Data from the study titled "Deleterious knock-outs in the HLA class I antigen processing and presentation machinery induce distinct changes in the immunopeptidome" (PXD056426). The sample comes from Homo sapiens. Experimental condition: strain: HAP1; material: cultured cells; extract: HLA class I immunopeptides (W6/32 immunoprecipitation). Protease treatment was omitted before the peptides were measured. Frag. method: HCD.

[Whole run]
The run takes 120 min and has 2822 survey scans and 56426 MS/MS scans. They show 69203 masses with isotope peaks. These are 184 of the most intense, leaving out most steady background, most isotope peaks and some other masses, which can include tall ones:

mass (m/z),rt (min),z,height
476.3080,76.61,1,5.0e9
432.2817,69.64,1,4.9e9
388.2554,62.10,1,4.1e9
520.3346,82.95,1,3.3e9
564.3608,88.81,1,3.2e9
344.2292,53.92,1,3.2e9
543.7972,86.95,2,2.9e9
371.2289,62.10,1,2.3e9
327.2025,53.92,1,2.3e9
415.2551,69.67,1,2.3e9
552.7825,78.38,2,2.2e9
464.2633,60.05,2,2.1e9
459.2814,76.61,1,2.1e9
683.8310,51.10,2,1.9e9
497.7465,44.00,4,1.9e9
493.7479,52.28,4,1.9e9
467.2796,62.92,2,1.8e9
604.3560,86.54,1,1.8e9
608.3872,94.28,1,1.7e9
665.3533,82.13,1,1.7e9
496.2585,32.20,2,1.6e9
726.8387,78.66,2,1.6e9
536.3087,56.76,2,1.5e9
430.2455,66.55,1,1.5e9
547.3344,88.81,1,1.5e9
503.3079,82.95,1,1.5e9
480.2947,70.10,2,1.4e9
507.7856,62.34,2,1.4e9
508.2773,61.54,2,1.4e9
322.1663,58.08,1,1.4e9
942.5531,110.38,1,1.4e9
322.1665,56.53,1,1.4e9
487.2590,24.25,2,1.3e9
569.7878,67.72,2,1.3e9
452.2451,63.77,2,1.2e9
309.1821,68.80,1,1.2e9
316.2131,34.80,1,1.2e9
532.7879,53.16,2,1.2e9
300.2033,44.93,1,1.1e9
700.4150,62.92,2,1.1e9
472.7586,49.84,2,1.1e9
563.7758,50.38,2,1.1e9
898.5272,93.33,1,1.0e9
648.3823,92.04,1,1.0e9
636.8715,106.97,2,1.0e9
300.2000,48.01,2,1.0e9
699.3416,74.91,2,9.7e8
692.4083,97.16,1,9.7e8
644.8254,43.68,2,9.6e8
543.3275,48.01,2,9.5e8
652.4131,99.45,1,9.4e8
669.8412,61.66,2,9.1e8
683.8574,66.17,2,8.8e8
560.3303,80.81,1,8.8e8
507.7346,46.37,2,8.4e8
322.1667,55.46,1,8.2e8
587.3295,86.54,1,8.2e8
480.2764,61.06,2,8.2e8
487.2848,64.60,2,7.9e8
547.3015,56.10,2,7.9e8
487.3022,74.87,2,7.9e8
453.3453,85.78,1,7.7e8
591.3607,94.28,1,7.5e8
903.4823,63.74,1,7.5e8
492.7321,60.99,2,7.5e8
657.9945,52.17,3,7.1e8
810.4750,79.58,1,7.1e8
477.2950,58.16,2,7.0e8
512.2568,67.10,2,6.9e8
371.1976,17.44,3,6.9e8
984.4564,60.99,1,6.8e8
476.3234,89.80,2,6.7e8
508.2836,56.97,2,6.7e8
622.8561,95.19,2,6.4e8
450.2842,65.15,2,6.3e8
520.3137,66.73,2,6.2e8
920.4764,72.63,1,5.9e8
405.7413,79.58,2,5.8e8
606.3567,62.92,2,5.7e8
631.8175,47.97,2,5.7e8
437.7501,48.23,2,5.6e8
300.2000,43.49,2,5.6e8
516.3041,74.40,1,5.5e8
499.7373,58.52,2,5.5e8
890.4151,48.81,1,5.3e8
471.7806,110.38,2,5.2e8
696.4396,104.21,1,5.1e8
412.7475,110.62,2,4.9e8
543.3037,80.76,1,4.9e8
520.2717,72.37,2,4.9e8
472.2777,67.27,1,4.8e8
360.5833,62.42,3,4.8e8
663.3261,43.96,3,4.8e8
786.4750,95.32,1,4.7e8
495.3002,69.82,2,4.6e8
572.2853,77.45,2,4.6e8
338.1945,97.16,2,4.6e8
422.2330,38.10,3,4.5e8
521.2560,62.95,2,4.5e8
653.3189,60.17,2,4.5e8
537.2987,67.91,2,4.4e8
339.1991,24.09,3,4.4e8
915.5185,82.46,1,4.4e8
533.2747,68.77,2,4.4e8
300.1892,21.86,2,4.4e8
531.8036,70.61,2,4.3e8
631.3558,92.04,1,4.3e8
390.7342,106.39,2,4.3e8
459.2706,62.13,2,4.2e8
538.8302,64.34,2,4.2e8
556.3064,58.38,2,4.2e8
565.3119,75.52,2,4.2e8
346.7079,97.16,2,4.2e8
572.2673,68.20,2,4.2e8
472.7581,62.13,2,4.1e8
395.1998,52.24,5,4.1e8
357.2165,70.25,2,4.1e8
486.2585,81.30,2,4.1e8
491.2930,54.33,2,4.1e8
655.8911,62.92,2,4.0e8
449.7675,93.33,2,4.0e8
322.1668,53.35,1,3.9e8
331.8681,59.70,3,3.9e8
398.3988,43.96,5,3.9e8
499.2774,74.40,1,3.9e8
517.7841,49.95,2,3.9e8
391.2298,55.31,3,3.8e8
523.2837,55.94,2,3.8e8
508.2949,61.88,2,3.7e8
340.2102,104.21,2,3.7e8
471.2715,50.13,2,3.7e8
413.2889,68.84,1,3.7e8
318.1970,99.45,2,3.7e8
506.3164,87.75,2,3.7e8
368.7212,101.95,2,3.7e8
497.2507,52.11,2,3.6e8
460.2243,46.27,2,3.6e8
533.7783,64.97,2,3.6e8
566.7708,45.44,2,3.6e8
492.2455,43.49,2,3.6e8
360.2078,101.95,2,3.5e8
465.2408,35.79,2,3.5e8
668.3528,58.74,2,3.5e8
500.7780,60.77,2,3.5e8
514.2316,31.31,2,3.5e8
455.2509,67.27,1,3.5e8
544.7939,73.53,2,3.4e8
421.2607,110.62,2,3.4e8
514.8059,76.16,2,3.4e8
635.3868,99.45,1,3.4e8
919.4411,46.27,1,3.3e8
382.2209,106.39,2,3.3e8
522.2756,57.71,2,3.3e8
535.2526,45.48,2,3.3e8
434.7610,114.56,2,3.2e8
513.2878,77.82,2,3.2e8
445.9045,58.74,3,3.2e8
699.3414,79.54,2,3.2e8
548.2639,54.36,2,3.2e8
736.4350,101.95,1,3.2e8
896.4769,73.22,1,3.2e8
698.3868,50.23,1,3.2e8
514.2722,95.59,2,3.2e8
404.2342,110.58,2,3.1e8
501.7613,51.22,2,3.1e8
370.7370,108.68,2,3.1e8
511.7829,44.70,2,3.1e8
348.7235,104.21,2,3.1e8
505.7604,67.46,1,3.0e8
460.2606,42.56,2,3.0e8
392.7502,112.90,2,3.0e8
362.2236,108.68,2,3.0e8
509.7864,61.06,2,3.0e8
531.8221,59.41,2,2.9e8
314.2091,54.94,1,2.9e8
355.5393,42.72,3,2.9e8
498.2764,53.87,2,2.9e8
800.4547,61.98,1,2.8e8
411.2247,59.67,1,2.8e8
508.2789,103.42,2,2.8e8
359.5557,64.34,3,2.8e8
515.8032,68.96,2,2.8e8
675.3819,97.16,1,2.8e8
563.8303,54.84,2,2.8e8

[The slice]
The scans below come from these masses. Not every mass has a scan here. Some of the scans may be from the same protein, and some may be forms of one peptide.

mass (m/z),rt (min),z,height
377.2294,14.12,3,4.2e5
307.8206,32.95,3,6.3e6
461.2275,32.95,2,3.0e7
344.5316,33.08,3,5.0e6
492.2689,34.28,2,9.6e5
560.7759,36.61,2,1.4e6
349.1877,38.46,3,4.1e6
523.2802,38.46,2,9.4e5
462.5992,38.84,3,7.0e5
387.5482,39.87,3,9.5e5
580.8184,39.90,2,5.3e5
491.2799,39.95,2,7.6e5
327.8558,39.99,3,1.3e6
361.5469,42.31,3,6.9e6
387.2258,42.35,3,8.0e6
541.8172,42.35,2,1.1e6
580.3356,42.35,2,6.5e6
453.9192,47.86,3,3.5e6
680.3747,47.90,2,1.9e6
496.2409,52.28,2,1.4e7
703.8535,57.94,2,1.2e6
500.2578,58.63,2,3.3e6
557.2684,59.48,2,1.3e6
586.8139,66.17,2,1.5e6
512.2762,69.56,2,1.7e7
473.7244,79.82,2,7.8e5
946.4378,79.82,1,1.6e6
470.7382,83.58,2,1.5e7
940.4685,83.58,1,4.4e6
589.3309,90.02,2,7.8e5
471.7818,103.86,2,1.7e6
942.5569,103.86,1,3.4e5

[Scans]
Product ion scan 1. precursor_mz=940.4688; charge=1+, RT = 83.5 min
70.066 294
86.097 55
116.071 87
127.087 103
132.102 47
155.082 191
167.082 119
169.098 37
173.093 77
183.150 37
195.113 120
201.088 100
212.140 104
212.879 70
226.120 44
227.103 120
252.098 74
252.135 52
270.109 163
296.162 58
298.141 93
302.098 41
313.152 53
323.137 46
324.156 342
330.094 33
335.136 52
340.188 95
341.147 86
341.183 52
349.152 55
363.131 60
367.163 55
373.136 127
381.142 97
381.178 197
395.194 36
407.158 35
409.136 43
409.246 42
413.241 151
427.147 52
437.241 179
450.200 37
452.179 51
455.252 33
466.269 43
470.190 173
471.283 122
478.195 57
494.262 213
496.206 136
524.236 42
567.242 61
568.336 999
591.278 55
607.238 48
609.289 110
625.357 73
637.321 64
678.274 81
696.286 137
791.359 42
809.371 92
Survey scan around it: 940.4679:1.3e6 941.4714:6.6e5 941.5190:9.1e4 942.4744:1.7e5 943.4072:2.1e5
Best match: AEDGPPELL (99%)
Protein: Histone-binding protein RBBP4 (RBBP4, Q09028) (or a close relative)
Peak labels:
| m/z | ion |
|---|---|
| 568.336 | y(5) |
| 324.156 | internal PPE |
| 70.066 | P immonium |
| 381.178 | internal GPPE |
| 437.241 | internal PPEL |
| 470.190 | b(5) |
| 270.109 | internal DGP |
| 696.286 | b(7) |
| 373.136 | b(4) |
| 471.283 | y(4) |
| 201.088 | b(2) |
| 340.188 | internal PEL |
| 809.371 | b(8) |
| 678.274 | b(7)-H2O |
| 173.093 | a(2) |
| 625.357 | y(6) |
| 567.242 | b(6) |
| 86.097 | L/I immonium |
| 367.163 | internal DGPP |
| 252.135 | internal GPP |
| 452.179 | b(5)-H2O |
| 132.102 | y(1) |
| 791.359 | b(8)-H2O |
| 302.098 | internal EDG |

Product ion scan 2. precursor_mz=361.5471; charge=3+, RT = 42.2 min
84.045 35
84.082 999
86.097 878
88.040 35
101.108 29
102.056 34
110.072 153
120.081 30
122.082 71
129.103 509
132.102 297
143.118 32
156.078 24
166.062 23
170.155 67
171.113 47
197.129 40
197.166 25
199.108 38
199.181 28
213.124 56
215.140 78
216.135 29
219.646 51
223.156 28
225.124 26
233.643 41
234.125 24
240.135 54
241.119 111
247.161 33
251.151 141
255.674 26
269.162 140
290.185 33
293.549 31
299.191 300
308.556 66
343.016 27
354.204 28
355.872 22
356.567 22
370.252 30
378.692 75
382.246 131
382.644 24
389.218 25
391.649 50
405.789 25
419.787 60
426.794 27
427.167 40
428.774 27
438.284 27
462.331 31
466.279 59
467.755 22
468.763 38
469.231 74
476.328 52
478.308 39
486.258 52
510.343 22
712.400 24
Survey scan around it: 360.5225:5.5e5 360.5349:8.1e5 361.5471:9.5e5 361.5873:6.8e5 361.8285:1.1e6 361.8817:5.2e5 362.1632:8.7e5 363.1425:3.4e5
Best match: KELDSKLHL (99%)
Protein: Centromere protein F (CENPF, P49454)
Peak labels:
| m/z | ion |
|---|---|
| 84.082 | K-NH3 immonium |
| 86.097 | L/I immonium |
| 299.191 | y(5)^2 |
| 132.102 | y(1) |
| 110.072 | H immonium |
| 251.151 | y(2)-H2O |
| 269.162 | y(2) |
| 382.246 | y(3) |
| 241.119 | b(2)-NH3 |
| 469.231 | b(4)-NH3 |
| 466.279 | internal SKLH |
| 240.135 | b(2)-H2O |
| 486.258 | b(4) |
| 468.763 | y(8)-H2O^2 |
| 88.040 | D immonium |
| 84.045 | E-H2O immonium |
| 102.056 | E immonium |
| 247.161 | y(4)-NH3^2 |
| 290.185 | y(5)-H2O^2 |
| 216.135 | internal SK |
| 101.108 | a(1) |
| 354.204 | b(3)-NH3 |
| 255.674 | y(4)^2 |
| 712.400 | y(6) |
| 510.343 | y(4) |
| 355.872 | parent-NH3^3 |
| 467.755 | b(8)-NH3^2 |

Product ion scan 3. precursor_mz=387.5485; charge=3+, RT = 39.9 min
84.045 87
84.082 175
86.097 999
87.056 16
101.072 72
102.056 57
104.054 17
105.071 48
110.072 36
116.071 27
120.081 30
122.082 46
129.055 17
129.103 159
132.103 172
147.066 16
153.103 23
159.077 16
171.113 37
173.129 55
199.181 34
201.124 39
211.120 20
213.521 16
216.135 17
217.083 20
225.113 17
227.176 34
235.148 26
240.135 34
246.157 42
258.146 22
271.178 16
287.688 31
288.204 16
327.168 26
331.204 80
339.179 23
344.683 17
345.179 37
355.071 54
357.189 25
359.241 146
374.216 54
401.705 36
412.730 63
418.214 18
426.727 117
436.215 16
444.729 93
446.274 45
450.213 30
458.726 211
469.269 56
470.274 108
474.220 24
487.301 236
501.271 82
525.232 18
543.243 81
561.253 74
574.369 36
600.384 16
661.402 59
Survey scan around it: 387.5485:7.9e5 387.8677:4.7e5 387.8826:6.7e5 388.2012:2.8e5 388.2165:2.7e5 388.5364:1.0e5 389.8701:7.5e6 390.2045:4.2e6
Best match: KESESLQARL (99%)
Protein: Centromere protein F (CENPF, P49454)
Peak labels:
| m/z | ion |
|---|---|
| 86.097 | L/I immonium |
| 487.301 | y(4) |
| 84.082 | K-NH3 immonium |
| 132.103 | y(1) |
| 359.241 | y(3) |
| 470.274 | y(4)-NH3 |
| 84.045 | E-H2O immonium |
| 543.243 | b(5)-H2O |
| 561.253 | b(5) |
| 101.072 | Q immonium |
| 102.056 | E immonium |
| 173.129 | internal SL-CO |
| 201.124 | internal SL |
| 345.179 | b(3) |
| 401.705 | b(7)^2 |
| 240.135 | b(2)-H2O |
| 327.168 | b(3)-H2O |
| 474.220 | b(4) |
| 258.146 | b(2) |
| 217.083 | internal ES |
| 288.204 | y(2) |
| 600.384 | y(5) |
| 271.178 | y(2)-NH3 |

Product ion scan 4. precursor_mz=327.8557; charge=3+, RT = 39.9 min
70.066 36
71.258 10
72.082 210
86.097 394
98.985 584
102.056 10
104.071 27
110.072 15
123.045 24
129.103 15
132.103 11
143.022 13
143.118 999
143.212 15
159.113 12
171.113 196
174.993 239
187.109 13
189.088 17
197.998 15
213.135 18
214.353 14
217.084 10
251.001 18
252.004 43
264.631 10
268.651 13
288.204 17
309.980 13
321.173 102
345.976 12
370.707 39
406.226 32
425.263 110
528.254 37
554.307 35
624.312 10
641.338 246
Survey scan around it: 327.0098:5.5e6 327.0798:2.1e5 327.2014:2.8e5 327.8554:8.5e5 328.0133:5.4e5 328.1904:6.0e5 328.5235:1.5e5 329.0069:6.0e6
Best match: GLAVSEHRL (99%)
Protein: Prostate tumor-overexpressed gene 1 protein (PTOV1, Q86YD1)
Peak labels:
| m/z | ion |
|---|---|
| 143.118 | a(2) |
| 86.097 | L/I immonium |
| 641.338 | y(5) |
| 72.082 | V immonium |
| 171.113 | b(2) |
| 425.263 | y(3) |
| 321.173 | y(5)^2 |
| 370.707 | y(6)^2 |
| 554.307 | y(4) |
| 406.226 | y(7)^2 |
| 213.135 | y(3)^2 |
| 189.088 | internal SE-CO |
| 288.204 | y(2) |
| 110.072 | H immonium |
| 187.109 | internal VS |
| 268.651 | y(4)-H2O^2 |
| 159.113 | internal VS-CO |
| 132.103 | y(1) |
| 217.084 | internal SE |
| 102.056 | E immonium |
| 624.312 | y(5)-NH3 |

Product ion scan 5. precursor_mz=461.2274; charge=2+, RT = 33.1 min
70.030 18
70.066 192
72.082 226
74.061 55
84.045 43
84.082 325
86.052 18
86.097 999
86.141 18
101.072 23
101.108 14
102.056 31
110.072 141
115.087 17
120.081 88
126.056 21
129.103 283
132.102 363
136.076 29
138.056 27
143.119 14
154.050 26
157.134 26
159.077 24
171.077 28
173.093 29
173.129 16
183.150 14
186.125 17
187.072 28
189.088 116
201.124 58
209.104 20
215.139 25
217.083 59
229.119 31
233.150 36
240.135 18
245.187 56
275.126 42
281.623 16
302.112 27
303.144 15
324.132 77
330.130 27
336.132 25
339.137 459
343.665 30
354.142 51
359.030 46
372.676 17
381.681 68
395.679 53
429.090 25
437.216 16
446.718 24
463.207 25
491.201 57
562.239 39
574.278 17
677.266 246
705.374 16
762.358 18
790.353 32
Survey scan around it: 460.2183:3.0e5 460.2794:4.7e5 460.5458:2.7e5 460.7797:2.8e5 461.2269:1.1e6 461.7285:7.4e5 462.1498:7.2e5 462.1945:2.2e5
Best match: SEHHADLL (99%)
Protein: Centromere protein F (CENPF, P49454)
Peak labels:
| m/z | ion |
|---|---|
| 86.097 | L/I immonium |
| 339.137 | b(6)^2 |
| 132.102 | y(1) |
| 677.266 | b(6) |
| 110.072 | H immonium |
| 189.088 | a(2) |
| 324.132 | internal HAD |
| 217.083 | b(2) |
| 201.124 | internal DL-CO |
| 491.201 | b(4) |
| 245.187 | y(2) |
| 395.679 | b(7)^2 |
| 354.142 | b(3) |
| 84.045 | E-H2O immonium |
| 275.126 | internal HH |
| 562.239 | b(5) |
| 790.353 | b(7) |
| 102.056 | E immonium |
| 229.119 | internal DL |
| 187.072 | internal AD |
| 330.130 | b(6)-H2O^2 |
| 463.207 | a(4) |
| 336.132 | b(3)-H2O |
| 159.077 | internal AD-CO |
| 209.104 | internal HA |
| 762.358 | a(7) |
| 705.374 | y(6) |
| 281.623 | b(5)^2 |
| 437.216 | internal HADL |

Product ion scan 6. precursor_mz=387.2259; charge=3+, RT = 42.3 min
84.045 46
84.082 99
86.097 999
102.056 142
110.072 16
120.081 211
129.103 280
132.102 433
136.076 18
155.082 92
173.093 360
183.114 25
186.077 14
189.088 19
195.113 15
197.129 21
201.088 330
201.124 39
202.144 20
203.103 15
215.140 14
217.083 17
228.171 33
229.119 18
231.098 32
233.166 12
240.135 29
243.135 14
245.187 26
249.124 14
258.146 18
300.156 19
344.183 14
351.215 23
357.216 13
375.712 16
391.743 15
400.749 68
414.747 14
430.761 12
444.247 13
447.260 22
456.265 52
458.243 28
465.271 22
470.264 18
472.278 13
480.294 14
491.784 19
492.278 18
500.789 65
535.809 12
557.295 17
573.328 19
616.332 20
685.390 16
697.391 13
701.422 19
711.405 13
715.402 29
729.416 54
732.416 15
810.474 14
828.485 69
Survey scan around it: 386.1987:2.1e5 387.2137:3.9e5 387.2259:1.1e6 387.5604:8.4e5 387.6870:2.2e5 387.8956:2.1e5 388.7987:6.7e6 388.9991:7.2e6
Best match: AEVKEKTELL (99%)
Protein: Centromere protein F (CENPF, P49454)
Peak labels:
| m/z | ion |
|---|---|
| 86.097 | L/I immonium |
| 132.102 | y(1) |
| 173.093 | a(2) |
| 201.088 | b(2) |
| 102.056 | E immonium |
| 84.082 | K-NH3 immonium |
| 84.045 | E-H2O immonium |
| 201.124 | internal EV-CO |
| 228.171 | internal VK |
| 231.098 | internal TE |
| 240.135 | internal KE-H2O |
| 458.243 | b(8)^2 |
| 245.187 | y(2) |
| 300.156 | b(3) |
| 258.146 | internal KE |
| 229.119 | internal EV |
| 557.295 | b(5) |
| 685.390 | b(6) |
| 203.103 | internal TE-CO |
| 732.416 | y(6) |
| 215.140 | internal EL-CO |
| 243.135 | internal EL |
| 480.294 | y(8)^2 |
| 344.183 | internal TEL |
| 472.278 | internal KTEL |
| 357.216 | internal EVK |
| 535.809 | y(9)-H2O^2 |
| 430.761 | y(7)^2 |

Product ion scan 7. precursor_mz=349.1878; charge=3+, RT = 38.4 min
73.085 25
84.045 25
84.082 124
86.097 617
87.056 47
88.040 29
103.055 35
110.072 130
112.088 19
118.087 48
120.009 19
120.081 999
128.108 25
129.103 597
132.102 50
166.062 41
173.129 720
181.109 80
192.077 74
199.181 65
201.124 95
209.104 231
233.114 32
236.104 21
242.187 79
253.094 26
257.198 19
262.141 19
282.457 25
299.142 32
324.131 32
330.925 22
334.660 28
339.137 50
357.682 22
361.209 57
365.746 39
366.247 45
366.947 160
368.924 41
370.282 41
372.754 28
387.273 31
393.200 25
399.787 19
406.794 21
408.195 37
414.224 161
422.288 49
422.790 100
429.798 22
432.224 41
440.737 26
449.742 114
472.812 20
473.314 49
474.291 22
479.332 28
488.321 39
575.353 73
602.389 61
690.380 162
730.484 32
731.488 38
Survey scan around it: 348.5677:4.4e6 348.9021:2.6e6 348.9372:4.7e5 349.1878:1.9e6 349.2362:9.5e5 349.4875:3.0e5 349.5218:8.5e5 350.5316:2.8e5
Best match: FAHDSTRVI (99%)
Protein: Pumilio homolog 3 (PUM3, Q15397)
Peak labels:
| m/z | ion |
|---|---|
| 120.081 | F immonium |
| 86.097 | L/I immonium |
| 209.104 | internal AH |
| 690.380 | y(6) |
| 414.224 | y(7)^2 |
| 110.072 | H immonium |
| 449.742 | y(8)^2 |
| 181.109 | internal AH-CO |
| 575.353 | y(5) |
| 132.102 | y(1) |
| 488.321 | y(4) |
| 408.195 | b(7)^2 |
| 324.131 | internal AHD |
| 387.273 | y(3) |
| 88.040 | D immonium |
| 440.737 | y(8)-H2O^2 |
| 253.094 | internal HD |
| 236.104 | b(4)^2 |
| 112.088 | R-NH3 immonium |
Further peaks fit a co-eluting peptide: SLIKKIKDV [z=3] - y(1) 118.087, b(2) 201.124, y(2) 233.114, y(3) 361.209, y(4) 474.291, y(5) 602.389, y(6) 730.484

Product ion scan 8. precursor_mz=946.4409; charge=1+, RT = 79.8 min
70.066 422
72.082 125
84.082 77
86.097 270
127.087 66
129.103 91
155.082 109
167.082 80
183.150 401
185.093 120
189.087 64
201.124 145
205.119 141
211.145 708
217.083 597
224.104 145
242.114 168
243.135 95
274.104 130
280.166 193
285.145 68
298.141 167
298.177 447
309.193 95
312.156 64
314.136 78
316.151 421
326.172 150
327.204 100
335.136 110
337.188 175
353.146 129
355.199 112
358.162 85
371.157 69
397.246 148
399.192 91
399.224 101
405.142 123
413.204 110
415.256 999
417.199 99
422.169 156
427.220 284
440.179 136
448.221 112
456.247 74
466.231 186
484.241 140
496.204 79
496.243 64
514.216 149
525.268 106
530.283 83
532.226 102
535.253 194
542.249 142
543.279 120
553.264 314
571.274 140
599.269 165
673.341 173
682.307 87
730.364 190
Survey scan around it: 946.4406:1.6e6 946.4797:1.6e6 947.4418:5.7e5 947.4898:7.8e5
Best match: SEGPSLEDL (98%)
Protein: Centromere protein M (CENPM, Q9NSP4)
Peak labels:
| m/z | ion |
|---|---|
| 217.083 | b(2) |
| 298.177 | internal PSL |
| 70.066 | P immonium |
| 553.264 | b(6)-H2O |
| 427.220 | internal PSLE |
| 86.097 | L/I immonium |
| 280.166 | internal PSL-H2O |
| 730.364 | y(7) |
| 673.341 | y(6) |
| 242.114 | internal GPS |
| 224.104 | internal GPS-H2O |
| 542.249 | internal PSLED |
| 571.274 | b(6) |
| 440.179 | b(5)-H2O |
| 274.104 | b(3) |
| 353.146 | b(4)-H2O |
| 543.279 | a(6) |
| 355.199 | internal GPSL |
| 682.307 | b(7)-H2O |
| 358.162 | y(3)-H2O |
| 371.157 | b(4) |
| 189.087 | a(2) |
Further peaks fit a co-eluting peptide: SEVTDPLSV [z=1] - y(2) 205.119, b(3) 316.151, y(4) 415.256, b(4) 417.199, y(5) 530.283, b(5) 532.226

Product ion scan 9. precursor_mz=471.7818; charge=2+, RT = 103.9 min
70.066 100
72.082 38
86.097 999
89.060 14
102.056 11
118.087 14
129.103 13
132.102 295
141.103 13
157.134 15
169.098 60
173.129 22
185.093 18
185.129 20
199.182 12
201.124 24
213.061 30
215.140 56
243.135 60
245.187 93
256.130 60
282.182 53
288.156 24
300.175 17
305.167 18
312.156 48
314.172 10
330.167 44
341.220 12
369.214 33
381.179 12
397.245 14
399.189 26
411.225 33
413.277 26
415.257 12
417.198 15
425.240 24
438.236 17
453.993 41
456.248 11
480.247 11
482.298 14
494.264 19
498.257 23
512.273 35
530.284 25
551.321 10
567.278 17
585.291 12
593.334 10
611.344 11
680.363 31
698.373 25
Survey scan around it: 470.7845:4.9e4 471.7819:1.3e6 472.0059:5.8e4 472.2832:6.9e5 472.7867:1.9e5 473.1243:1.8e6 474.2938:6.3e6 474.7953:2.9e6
Best match: LESISPALL (99%)
Protein: Pumilio homolog 3 (PUM3, Q15397)
Peak labels:
| m/z | ion |
|---|---|
| 86.097 | L/I immonium |
| 132.102 | y(1) |
| 70.066 | P immonium |
| 245.187 | y(2) |
| 256.130 | internal SPA |
| 243.135 | b(2) |
| 169.098 | internal PA |
| 215.140 | a(2) |
| 282.182 | internal PAL |
| 312.156 | b(3)-H2O |
| 330.167 | b(3) |
| 512.273 | b(5)-H2O |
| 369.214 | internal ISPA |
| 680.363 | b(7)-H2O |
| 413.277 | y(4) |
| 698.373 | b(7) |
| 530.284 | b(5) |
| 288.156 | internal SIS |
| 201.124 | internal SI |
| 425.240 | b(4)-H2O |
| 173.129 | internal SI-CO |
| 185.129 | internal AL |
| 185.093 | internal SP |
| 417.198 | internal ESIS |
| 157.134 | internal AL-CO |
| 482.298 | y(5)-H2O |
| 141.103 | internal PA-CO |
| 102.056 | E immonium |

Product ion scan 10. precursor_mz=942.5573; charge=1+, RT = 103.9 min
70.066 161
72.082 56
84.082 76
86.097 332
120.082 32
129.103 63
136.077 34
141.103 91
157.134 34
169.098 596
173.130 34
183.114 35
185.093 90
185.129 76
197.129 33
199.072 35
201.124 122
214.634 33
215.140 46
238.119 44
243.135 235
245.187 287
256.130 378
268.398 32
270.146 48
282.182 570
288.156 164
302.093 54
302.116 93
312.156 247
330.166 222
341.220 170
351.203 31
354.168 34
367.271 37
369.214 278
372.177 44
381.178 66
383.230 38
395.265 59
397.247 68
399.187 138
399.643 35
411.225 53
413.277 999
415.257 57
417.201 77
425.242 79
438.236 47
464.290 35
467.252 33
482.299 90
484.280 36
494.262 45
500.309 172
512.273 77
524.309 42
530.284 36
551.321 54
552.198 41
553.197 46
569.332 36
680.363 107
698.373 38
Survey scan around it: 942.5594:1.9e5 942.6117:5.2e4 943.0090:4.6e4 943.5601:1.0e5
Same neutral mass as scan 9, in a different charge state and at about the same time. The peaks in common include that scan's b(2), b(3), b(5), b(7), y(2) and y(4).
Best match: LESISPALL (99%)
Protein: Pumilio homolog 3 (PUM3, Q15397)
Peak labels:
| m/z | ion |
|---|---|
| 413.277 | y(4) |
| 282.182 | internal PAL |
| 256.130 | internal SPA |
| 86.097 | L/I immonium |
| 245.187 | y(2) |
| 369.214 | internal ISPA |
| 243.135 | b(2) |
| 330.166 | b(3) |
| 500.309 | y(5) |
| 288.156 | internal SIS |
| 70.066 | P immonium |
| 680.363 | b(7)-H2O |
| 482.299 | y(5)-H2O |
| 425.242 | b(4)-H2O |
| 417.201 | internal ESIS |
| 512.273 | b(5)-H2O |
| 395.265 | y(4)-H2O |
| 270.146 | internal SIS-H2O |
| 215.140 | a(2) |
| 238.119 | internal SPA-H2O |
| 698.373 | b(7) |
| 530.284 | b(5) |

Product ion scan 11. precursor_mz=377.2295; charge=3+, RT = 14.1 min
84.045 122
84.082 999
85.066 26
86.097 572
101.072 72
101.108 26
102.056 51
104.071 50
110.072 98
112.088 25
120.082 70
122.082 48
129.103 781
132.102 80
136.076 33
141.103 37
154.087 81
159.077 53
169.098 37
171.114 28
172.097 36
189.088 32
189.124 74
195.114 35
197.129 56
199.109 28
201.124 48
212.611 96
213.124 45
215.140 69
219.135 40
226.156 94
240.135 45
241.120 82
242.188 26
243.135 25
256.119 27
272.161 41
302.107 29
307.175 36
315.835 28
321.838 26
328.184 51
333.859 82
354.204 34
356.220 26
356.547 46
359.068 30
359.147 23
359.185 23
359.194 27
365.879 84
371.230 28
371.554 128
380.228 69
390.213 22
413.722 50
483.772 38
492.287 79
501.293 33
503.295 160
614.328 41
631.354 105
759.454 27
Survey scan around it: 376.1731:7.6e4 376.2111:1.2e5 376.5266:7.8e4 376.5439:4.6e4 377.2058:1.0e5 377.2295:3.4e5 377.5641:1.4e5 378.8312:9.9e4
Best match: KELKQSRQL (99%)
Protein: Pumilio homolog 3 (PUM3, Q15397)
Peak labels:
| m/z | ion |
|---|---|
| 84.082 | K-NH3 immonium |
| 86.097 | L/I immonium |
| 503.295 | y(4) |
| 371.554 | parent-NH3^3 |
| 84.045 | E-H2O immonium |
| 631.354 | y(5) |
| 241.120 | b(2)-NH3 |
| 132.102 | y(1) |
| 492.287 | y(8)-H2O^2 |
| 101.072 | Q immonium |
| 380.228 | y(6)^2 |
| 102.056 | E immonium |
| 240.135 | b(2)-H2O |
| 614.328 | y(5)-NH3 |
| 307.175 | y(5)-H2O^2 |
| 354.204 | b(3)-NH3 |
| 501.293 | y(8)^2 |
| 371.230 | b(3) |
| 759.454 | y(6) |
| 101.108 | a(1) |
| 112.088 | R-NH3 immonium |
| 243.135 | y(2)-NH3 |

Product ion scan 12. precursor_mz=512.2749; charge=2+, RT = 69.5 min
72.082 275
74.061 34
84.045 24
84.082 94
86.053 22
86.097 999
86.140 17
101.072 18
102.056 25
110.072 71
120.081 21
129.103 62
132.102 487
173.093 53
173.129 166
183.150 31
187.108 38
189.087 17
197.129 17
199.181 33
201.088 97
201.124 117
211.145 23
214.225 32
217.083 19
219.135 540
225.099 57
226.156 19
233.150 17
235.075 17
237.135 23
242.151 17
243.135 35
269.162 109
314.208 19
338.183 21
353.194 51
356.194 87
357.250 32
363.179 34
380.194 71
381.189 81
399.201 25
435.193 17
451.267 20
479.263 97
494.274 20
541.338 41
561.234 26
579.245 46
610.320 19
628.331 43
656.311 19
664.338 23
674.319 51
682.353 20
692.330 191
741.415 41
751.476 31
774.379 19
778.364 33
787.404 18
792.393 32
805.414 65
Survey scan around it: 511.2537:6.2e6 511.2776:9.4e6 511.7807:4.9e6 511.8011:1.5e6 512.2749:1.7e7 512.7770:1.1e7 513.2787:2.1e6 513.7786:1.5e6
Best match: KEM(ox)SSIISL (99%)
Protein: Centromere protein F (CENPF, P49454)
Peak labels:
| m/z | ion |
|---|---|
| 86.097 | L/I immonium |
| 219.135 | y(2) |
| 132.102 | y(1) |
| 692.330 | b(6) |
| 201.124 | y(2)-H2O |
| 84.082 | K-NH3 immonium |
| 805.414 | b(7) |
| 674.319 | b(6)-H2O |
| 579.245 | b(5) |
| 628.331 | b(6)-CH4SO |
| 741.415 | b(7)-CH4SO |
| 561.234 | b(5)-H2O |
| 102.056 | E immonium |
| 84.045 | E-H2O immonium |
| 664.338 | a(6) |
| 314.208 | y(3)-H2O |
| 787.404 | b(7)-H2O |
| 235.075 | internal M(ox)S |
| 435.193 | internal M(ox)SSI |

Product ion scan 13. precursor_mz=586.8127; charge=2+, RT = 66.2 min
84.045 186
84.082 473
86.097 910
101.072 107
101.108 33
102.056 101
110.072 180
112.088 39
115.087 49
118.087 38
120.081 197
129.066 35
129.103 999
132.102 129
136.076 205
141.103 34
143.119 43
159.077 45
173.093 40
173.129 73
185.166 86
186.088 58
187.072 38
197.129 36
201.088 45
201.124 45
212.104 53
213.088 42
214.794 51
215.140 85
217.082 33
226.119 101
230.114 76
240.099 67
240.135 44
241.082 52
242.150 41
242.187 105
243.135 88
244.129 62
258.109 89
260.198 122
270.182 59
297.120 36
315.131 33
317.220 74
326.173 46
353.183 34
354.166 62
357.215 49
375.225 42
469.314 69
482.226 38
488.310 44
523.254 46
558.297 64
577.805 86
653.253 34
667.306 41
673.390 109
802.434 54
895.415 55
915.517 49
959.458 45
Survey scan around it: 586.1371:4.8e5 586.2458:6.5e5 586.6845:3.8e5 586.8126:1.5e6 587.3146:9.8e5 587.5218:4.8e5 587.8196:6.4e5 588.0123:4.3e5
Best match: QELEGQLDKL (99%)
Protein: Centromere protein F (CENPF, P49454)
Peak labels:
| m/z | ion |
|---|---|
| 86.097 | L/I immonium |
| 84.082 | K-NH3 immonium |
| 84.045 | E-H2O immonium |
| 132.102 | y(1) |
| 260.198 | y(2) |
| 673.390 | y(6) |
| 101.072 | a(1) |
| 242.187 | y(2)-H2O |
| 102.056 | E immonium |
| 258.109 | b(2) |
| 577.805 | parent-H2O^2 |
| 230.114 | a(2) |
| 240.099 | b(2)-H2O |
| 354.166 | b(3)-NH3 |
| 895.415 | b(8)-H2O |
| 802.434 | y(7) |
| 241.082 | b(2)-NH3 |
| 357.215 | y(3)-H2O |
| 915.517 | y(8) |
| 488.310 | y(4) |
| 375.225 | y(3) |
| 667.306 | b(6)-H2O |
| 482.226 | b(4)-H2O |
| 297.120 | internal EGQ-H2O |
| 353.183 | b(3)-H2O |
| 315.131 | internal EGQ |
| 101.108 | K immonium |

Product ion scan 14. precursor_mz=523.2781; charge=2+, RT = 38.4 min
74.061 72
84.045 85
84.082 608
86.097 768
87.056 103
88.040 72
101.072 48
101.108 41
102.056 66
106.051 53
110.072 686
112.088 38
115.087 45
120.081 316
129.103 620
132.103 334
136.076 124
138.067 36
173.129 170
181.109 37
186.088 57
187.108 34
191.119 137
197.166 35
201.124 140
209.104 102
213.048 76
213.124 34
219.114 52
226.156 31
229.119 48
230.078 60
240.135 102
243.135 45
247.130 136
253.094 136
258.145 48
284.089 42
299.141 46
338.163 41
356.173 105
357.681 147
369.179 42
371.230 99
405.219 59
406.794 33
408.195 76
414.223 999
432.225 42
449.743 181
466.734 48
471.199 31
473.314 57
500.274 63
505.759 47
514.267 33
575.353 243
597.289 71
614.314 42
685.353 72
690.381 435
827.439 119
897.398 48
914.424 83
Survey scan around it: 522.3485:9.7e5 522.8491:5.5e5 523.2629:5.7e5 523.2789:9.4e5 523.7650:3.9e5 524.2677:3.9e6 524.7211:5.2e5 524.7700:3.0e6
Same neutral mass as scan 7, in a different charge state and at about the same time. Shared peaks include scan 7's b(7)^2, y(1), y(5), y(6), y(7)^2 and y(8)^2.
Best match: FAHDSTRVI (99%)
Protein: Pumilio homolog 3 (PUM3, Q15397)
Peak labels:
| m/z | ion |
|---|---|
| 414.223 | y(7)^2 |
| 86.097 | L/I immonium |
| 110.072 | H immonium |
| 690.381 | y(6) |
| 132.103 | y(1) |
| 120.081 | F immonium |
| 575.353 | y(5) |
| 449.743 | y(8)^2 |
| 191.119 | a(2) |
| 253.094 | internal HD |
| 827.439 | y(7) |
| 356.173 | b(3) |
| 209.104 | internal AH |
| 408.195 | b(7)^2 |
| 74.061 | T immonium |
| 88.040 | D immonium |
| 405.219 | y(7)-H2O^2 |
| 219.114 | b(2) |
| 338.163 | b(3)-H2O |
| 112.088 | R-NH3 immonium |
| 181.109 | internal AH-CO |
| 514.267 | parent-H2O^2 |
| 471.199 | b(4) |
Further peaks fit a co-eluting peptide: KELENANDL [z=2] - y(2) 247.130, b(2) 258.145, b(3) 371.230, b(4) 500.274, b(5) 614.314, b(6) 685.353, b(8) 914.424

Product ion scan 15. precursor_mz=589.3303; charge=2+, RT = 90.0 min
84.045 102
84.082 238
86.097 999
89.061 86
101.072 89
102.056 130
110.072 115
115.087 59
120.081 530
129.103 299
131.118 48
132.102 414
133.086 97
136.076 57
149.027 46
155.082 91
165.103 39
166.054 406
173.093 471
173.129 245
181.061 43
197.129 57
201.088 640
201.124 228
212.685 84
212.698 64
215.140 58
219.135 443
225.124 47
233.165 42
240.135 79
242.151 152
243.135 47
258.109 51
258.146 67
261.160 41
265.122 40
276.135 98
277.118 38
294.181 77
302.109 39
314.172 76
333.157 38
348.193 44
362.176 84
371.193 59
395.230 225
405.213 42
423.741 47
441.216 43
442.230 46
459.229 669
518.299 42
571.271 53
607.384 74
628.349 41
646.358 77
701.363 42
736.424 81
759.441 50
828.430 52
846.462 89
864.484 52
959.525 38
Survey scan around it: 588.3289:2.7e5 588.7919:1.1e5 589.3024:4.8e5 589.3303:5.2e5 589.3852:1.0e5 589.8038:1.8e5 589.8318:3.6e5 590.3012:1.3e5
Best match: AELQEKFLSL (99%)
Protein: Centromere protein F (CENPF, P49454)
Peak labels:
| m/z | ion |
|---|---|
| 86.097 | L/I immonium |
| 201.088 | b(2) |
| 120.081 | F immonium |
| 173.093 | a(2) |
| 219.135 | y(2) |
| 132.102 | y(1) |
| 84.082 | K-NH3 immonium |
| 201.124 | y(2)-H2O |
| 242.151 | internal LQ |
| 102.056 | E immonium |
| 84.045 | E-H2O immonium |
| 101.072 | Q immonium |
| 736.424 | y(6) |
| 240.135 | internal EK-H2O |
| 314.172 | b(3) |
| 607.384 | y(5) |
| 258.146 | internal EK |
| 371.193 | internal ELQ |
| 215.140 | internal EL-CO |
| 571.271 | b(5) |
| 828.430 | b(7)-H2O |
| 864.484 | y(7) |
| 258.109 | internal QE |
| 225.124 | internal EL-H2O |
| 243.135 | internal EL |
| 423.741 | y(7)-H2O^2 |
| 442.230 | b(4) |
| 348.193 | internal FLS |
| 405.213 | internal EKF |
| 518.299 | internal EKFL |
| 233.165 | internal FL-CO |
| 261.160 | internal FL |
| 959.525 | b(8) |

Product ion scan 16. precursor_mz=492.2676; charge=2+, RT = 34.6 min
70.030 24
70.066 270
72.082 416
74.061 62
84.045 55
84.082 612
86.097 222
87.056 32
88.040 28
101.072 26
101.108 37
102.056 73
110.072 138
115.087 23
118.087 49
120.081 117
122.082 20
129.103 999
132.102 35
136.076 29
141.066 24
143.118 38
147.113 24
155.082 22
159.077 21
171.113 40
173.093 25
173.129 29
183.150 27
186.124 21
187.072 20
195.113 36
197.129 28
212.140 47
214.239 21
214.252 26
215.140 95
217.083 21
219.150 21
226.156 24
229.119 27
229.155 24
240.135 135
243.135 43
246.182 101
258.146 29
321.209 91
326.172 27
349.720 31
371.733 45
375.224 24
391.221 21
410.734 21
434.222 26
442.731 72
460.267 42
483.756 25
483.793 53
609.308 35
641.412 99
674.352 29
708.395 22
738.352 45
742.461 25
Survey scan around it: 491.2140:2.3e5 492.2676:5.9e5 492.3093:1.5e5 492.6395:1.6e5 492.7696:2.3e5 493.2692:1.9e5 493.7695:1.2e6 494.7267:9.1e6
Best match: KM(ox)SFVEKV (99%)
Protein: Centromere protein F (CENPF, P49454)
Peak labels:
| m/z | ion |
|---|---|
| 84.082 | K-NH3 immonium |
| 72.082 | V immonium |
| 120.081 | F immonium |
| 246.182 | y(2) |
| 102.056 | E immonium |
| 84.045 | E-H2O immonium |
| 118.087 | y(1) |
| 212.140 | b(2)-CH4SO |
| 738.352 | b(6) |
| 460.267 | parent-CH4SO^2 |
| 101.108 | a(1) |
| 609.308 | b(5) |
| 674.352 | b(6)-CH4SO |
| 483.756 | parent-NH3^2 |
| 229.155 | y(2)-NH3 |
| 375.224 | y(3) |
| 708.395 | y(6) |

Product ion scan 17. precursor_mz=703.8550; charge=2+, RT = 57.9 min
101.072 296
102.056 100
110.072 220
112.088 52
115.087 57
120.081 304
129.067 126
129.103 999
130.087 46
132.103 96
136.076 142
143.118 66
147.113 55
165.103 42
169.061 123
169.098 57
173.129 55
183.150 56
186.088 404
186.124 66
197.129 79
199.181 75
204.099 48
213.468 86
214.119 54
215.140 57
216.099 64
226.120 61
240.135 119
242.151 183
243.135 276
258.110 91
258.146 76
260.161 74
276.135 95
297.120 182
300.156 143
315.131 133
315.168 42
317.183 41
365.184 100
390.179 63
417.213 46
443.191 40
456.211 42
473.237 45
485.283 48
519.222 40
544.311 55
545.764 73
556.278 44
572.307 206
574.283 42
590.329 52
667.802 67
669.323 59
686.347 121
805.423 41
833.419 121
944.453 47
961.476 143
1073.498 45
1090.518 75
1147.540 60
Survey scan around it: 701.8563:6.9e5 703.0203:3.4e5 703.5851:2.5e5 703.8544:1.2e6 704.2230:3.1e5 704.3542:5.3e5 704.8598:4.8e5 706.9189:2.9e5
Best match: KESQVNFQEGQL (99%)
Protein: Centromere protein F (CENPF, P49454)
Peak labels:
| m/z | ion |
|---|---|
| 120.081 | F immonium |
| 101.072 | Q immonium |
| 243.135 | y(2)-NH3 |
| 572.307 | b(5) |
| 242.151 | y(2)-H2O |
| 297.120 | internal QEG-H2O |
| 300.156 | y(3)-NH3 |
| 961.476 | b(8) |
| 315.131 | internal QEG |
| 686.347 | b(6) |
| 833.419 | b(7) |
| 240.135 | b(2)-H2O |
| 102.056 | E immonium |
| 132.103 | y(1) |
| 258.146 | b(2) |
| 1090.518 | b(9) |
| 260.161 | y(2) |
| 545.764 | b(9)^2 |
| 390.179 | internal NFQ |
| 1147.540 | b(10) |
| 669.323 | b(6)-NH3 |
| 544.311 | a(5) |
| 944.453 | b(8)-NH3 |
| 417.213 | b(7)^2 |
| 1073.498 | b(9)-NH3 |
| 473.237 | b(4) |
| 556.278 | y(5)-H2O |
| 456.211 | b(4)-NH3 |
| 315.168 | internal SQV |
| 574.283 | y(5) |
| 317.183 | y(3) |
| 805.423 | a(7) |
| 443.191 | internal QEGQ |
| 519.222 | internal NFQE |

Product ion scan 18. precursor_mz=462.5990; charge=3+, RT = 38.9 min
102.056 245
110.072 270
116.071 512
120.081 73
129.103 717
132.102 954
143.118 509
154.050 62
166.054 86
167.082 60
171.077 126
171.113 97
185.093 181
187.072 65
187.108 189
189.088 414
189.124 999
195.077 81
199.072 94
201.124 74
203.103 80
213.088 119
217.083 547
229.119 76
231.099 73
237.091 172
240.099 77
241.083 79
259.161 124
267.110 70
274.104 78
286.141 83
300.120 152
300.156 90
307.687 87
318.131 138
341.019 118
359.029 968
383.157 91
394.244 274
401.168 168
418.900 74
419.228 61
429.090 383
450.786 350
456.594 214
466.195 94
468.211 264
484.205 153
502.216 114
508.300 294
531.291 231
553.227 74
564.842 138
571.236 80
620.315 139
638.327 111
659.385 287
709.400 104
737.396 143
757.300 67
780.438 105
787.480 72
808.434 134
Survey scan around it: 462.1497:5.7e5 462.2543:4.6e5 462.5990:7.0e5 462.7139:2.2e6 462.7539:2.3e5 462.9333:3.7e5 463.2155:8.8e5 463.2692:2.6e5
Best match: QELDIKKNERL (99%)
Protein: SH2/SH3 adapter protein NCK1 (NCK1, P16333) (or a close relative)
Peak labels:
| m/z | ion |
|---|---|
| 132.102 | y(1) |
| 450.786 | y(7)^2 |
| 508.300 | y(8)^2 |
| 659.385 | y(5) |
| 394.244 | y(6)^2 |
| 468.211 | b(4)-H2O |
| 102.056 | E immonium |
| 531.291 | y(4) |
| 456.594 | parent-H2O^3 |
| 564.842 | y(9)^2 |
| 241.083 | b(2)-NH3 |
| 240.099 | b(2)-H2O |
| 787.480 | y(6) |

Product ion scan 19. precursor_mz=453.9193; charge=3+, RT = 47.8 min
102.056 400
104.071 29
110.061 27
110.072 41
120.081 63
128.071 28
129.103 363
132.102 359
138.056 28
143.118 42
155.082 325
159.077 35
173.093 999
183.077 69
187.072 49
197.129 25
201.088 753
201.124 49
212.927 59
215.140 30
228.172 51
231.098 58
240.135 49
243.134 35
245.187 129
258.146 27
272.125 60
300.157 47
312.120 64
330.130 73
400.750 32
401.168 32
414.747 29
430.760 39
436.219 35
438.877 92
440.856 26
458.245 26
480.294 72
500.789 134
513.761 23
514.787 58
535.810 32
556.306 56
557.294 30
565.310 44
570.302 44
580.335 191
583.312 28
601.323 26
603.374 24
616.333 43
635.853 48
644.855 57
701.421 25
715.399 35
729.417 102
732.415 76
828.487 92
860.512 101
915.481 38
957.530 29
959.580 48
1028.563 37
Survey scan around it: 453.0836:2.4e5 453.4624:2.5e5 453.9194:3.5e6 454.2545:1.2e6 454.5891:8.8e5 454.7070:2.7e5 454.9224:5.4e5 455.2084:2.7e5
Against scan 6, the neutral mass is about 200.08 Da heavier. The peaks in common include scan 6's b(2), y(1), y(2), y(6), y(7)^2 and y(8)^2.
Best match: AEAEVKEKTELL (99%)
Protein: Centromere protein F (CENPF, P49454)
Peak labels:
| m/z | ion |
|---|---|
| 173.093 | a(2) |
| 201.088 | b(2) |
| 102.056 | E immonium |
| 132.102 | y(1) |
| 580.335 | y(10)^2 |
| 245.187 | y(2) |
| 860.512 | y(7) |
| 732.415 | y(6) |
| 330.130 | internal EAE |
| 480.294 | y(8)^2 |
| 183.077 | b(2)-H2O |
| 312.120 | internal EAE-H2O |
| 272.125 | b(3) |
| 231.098 | internal TE |
| 644.855 | y(11)^2 |
| 228.172 | internal VK |
| 240.135 | internal KE-H2O |
| 959.580 | y(8) |
| 635.853 | y(11)-H2O^2 |
| 300.157 | internal AEV |
| 430.760 | y(7)^2 |
| 243.134 | internal EL |
| 401.168 | b(4) |
| 535.810 | y(9)-H2O^2 |
| 215.140 | internal EL-CO |
| 258.146 | internal KE |
| 603.374 | y(5) |

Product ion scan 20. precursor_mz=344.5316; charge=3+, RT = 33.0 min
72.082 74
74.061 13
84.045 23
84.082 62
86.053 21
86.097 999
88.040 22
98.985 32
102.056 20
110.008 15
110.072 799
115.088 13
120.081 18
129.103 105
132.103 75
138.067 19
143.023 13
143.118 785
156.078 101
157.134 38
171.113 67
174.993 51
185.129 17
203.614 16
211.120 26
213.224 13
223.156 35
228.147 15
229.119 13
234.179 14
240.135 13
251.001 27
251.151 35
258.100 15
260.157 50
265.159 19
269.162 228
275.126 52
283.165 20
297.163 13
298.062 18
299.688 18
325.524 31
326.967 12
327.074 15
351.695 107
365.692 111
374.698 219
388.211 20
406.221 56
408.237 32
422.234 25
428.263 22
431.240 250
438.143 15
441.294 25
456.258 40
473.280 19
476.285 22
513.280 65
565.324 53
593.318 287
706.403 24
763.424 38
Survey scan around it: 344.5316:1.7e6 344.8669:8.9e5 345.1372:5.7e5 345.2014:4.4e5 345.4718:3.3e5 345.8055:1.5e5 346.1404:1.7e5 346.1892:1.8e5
Best match: GLARDIHHI (98%)
Protein: Fibroblast growth factor receptor 1 (FGFR1, P11362)
Peak labels:
| m/z | ion |
|---|---|
| 86.097 | L/I immonium |
| 110.072 | H immonium |
| 143.118 | a(2) |
| 431.240 | y(7)^2 |
| 269.162 | y(2) |
| 132.103 | y(1) |
| 171.113 | b(2) |
| 513.280 | b(5) |
| 406.221 | y(3) |
| 275.126 | internal HH |
| 260.157 | y(4)^2 |
| 456.258 | internal LARD |
| 763.424 | b(7) |
| 157.134 | internal LA-CO |
| 251.151 | y(2)-H2O |
| 325.524 | y(8)^3 |
| 422.234 | y(7)-H2O^2 |
| 88.040 | D immonium |
| 388.211 | y(3)-H2O |
| 185.129 | internal LA |
| 203.614 | y(3)^2 |
| 228.147 | internal AR |
| 229.119 | internal DI |

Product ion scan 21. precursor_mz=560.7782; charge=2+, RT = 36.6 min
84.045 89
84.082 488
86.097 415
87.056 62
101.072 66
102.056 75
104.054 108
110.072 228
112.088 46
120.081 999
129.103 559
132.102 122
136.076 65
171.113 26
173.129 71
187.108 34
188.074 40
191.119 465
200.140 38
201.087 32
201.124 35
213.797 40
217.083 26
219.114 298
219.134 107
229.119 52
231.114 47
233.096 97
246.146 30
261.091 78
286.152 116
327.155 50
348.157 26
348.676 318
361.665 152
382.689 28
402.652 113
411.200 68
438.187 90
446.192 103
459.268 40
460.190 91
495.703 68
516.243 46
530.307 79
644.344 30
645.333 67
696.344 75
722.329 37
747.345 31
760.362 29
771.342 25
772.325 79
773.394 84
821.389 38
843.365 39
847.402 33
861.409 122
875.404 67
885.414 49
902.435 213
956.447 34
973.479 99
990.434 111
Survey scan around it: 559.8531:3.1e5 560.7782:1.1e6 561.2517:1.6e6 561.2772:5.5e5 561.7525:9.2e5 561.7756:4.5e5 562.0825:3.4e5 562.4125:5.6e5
Best match: FAEERNQNL (99%)
Protein: Centromere protein F (CENPF, P49454)
Peak labels:
| m/z | ion |
|---|---|
| 120.081 | F immonium |
| 191.119 | a(2) |
| 86.097 | L/I immonium |
| 219.114 | b(2) |
| 902.435 | y(7) |
| 132.102 | y(1) |
| 286.152 | internal ER |
| 973.479 | y(8) |
| 84.045 | E-H2O immonium |
| 773.394 | y(6) |
| 102.056 | E immonium |
| 875.404 | b(7) |
| 101.072 | Q immonium |
| 87.056 | N immonium |
| 229.119 | y(2)-NH3 |
| 885.414 | y(7)-NH3 |
| 112.088 | R-NH3 immonium |
| 956.447 | y(8)-NH3 |
| 201.087 | internal AE |
| 747.345 | b(6) |
| 644.344 | y(5) |
| 246.146 | y(2) |
| 348.157 | b(3) |

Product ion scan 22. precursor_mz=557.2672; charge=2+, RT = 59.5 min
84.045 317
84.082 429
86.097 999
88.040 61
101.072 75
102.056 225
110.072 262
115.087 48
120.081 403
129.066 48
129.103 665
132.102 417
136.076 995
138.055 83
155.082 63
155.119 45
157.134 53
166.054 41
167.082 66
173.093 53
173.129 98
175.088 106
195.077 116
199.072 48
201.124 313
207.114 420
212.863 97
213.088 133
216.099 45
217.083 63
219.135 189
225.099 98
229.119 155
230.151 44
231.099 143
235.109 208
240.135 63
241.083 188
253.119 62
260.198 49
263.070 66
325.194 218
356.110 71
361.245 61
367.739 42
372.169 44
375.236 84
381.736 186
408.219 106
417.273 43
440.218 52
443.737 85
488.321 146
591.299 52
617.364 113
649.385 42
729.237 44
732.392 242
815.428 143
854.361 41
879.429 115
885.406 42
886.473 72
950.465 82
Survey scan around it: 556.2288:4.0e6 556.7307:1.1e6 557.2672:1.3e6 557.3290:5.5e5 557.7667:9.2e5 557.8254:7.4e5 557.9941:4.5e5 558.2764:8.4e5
Best match: YAM(ox)DELRSL (99%)
Protein: Nuclear pore complex protein Nup98-Nup96 (NUP98, P52948)
Peak labels:
| m/z | ion |
|---|---|
| 86.097 | L/I immonium |
| 136.076 | Y immonium |
| 207.114 | a(2) |
| 132.102 | y(1) |
| 84.045 | E-H2O immonium |
| 201.124 | y(2)-H2O |
| 732.392 | y(6) |
| 102.056 | E immonium |
| 235.109 | b(2) |
| 219.135 | y(2) |
| 488.321 | y(4) |
| 815.428 | y(7)-CH4SO |
| 879.429 | y(7) |
| 617.364 | y(5) |
| 408.219 | y(7)-CH4SO^2 |
| 375.236 | y(3) |
| 950.465 | y(8) |
| 263.070 | internal M(ox)D |
| 88.040 | D immonium |
| 440.218 | y(7)^2 |

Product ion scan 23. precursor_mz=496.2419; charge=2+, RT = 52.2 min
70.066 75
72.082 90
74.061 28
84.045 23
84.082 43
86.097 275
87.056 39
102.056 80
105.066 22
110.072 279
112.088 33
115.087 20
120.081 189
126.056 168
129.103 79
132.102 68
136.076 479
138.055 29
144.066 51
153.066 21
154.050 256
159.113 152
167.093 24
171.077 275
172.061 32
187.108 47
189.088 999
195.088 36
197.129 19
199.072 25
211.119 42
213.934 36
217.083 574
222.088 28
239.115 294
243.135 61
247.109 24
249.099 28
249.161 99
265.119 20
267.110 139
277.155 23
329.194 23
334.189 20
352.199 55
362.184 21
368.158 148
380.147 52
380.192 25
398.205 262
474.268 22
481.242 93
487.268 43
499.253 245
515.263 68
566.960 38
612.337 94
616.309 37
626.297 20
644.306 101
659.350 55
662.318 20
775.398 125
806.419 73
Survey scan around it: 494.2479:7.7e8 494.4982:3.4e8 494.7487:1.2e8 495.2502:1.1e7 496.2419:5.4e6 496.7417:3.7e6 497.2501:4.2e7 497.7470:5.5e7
Best match: SEYITHEI (60%); else SEYLTHEL (35%)
Protein: Mitotic checkpoint serine/threonine-protein kinase BUB1 beta (BUB1B, O60566) (or a close relative)
Peak labels, assuming the first:
| m/z | ion |
|---|---|
| 189.088 | a(2) |
| 217.083 | b(2) |
| 136.076 | Y immonium |
| 239.115 | internal TH |
| 110.072 | H immonium |
| 86.097 | L/I immonium |
| 398.205 | y(3) |
| 499.253 | y(4) |
| 368.158 | internal THE |
| 267.110 | internal HE |
| 775.398 | y(6) |
| 249.161 | internal YI-CO |
| 612.337 | y(5) |
| 481.242 | y(4)-H2O |
| 102.056 | E immonium |
| 132.102 | y(1) |
| 515.263 | internal YITH |
| 243.135 | y(2)-H2O |
| 352.199 | internal ITH |
| 380.147 | b(3) |
| 211.119 | internal TH-CO |
| 74.061 | T immonium |
| 249.099 | internal HE-H2O |
| 199.072 | b(2)-H2O |
| 380.192 | y(3)-H2O |
| 277.155 | internal YI |
| 84.045 | E-H2O immonium |
| 334.189 | internal ITH-H2O |

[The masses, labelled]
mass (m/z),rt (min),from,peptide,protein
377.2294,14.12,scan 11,KELKQSRQL,PUM3
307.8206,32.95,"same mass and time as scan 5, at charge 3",SEHHADLL,CENPF
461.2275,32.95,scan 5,SEHHADLL,CENPF
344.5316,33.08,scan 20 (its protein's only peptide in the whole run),GLARDIHHI,FGFR1 (rests on one peptide)
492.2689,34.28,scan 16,KM(ox)SFVEKV,CENPF
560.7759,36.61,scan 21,FAEERNQNL,CENPF
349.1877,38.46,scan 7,FAHDSTRVI,PUM3
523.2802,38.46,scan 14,FAHDSTRVI,PUM3
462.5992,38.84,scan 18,QELDIKKNERL,NCK1 (or a close relative)
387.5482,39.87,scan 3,KESESLQARL,CENPF
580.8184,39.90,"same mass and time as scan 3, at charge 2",KESESLQARL,CENPF
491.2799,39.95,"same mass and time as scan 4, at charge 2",GLAVSEHRL,PTOV1
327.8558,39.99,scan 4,GLAVSEHRL,PTOV1
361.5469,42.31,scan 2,KELDSKLHL,CENPF
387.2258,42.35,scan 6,AEVKEKTELL,CENPF
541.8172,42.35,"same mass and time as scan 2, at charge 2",KELDSKLHL,CENPF
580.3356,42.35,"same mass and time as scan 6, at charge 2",AEVKEKTELL,CENPF
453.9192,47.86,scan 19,AEAEVKEKTELL,CENPF
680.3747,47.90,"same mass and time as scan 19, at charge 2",AEAEVKEKTELL,CENPF
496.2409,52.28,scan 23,SEYITHEI (I or L uncertain),BUB1B (or a close relative)
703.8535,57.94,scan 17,KESQVNFQEGQL,CENPF
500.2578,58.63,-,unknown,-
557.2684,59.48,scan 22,YAM(ox)DELRSL,NUP98
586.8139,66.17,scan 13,QELEGQLDKL,CENPF
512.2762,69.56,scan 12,KEM(ox)SSIISL,CENPF
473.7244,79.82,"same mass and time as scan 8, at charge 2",SEGPSLEDL,CENPM
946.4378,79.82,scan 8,SEGPSLEDL,CENPM
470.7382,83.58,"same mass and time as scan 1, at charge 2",AEDGPPELL,RBBP4 (or a close relative)
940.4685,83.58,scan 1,AEDGPPELL,RBBP4 (or a close relative)
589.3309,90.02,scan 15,AELQEKFLSL,CENPF
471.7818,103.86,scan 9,LESISPALL,PUM3
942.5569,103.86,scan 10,LESISPALL,PUM3

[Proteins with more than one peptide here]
- Scans 2, 3, 5, 6, 12, 13, 15, 16, 17, 19 and 21: 11 peptides of Centromere protein F (CENPF, P49454). These scans cover residues 21-30, 93-104, 956-964, 1091-1099, 1405-1414, 1805-1813, 2005-2016, 2070-2079, 2327-2334 and 2604-2611 of its 3114 residues.
- Scans 7, 9, 10, 11 and 14: 3 peptides of Pumilio homolog 3 (PUM3, Q15397). These scans cover residues 118-126, 175-183 and 483-491 of its 648 residues.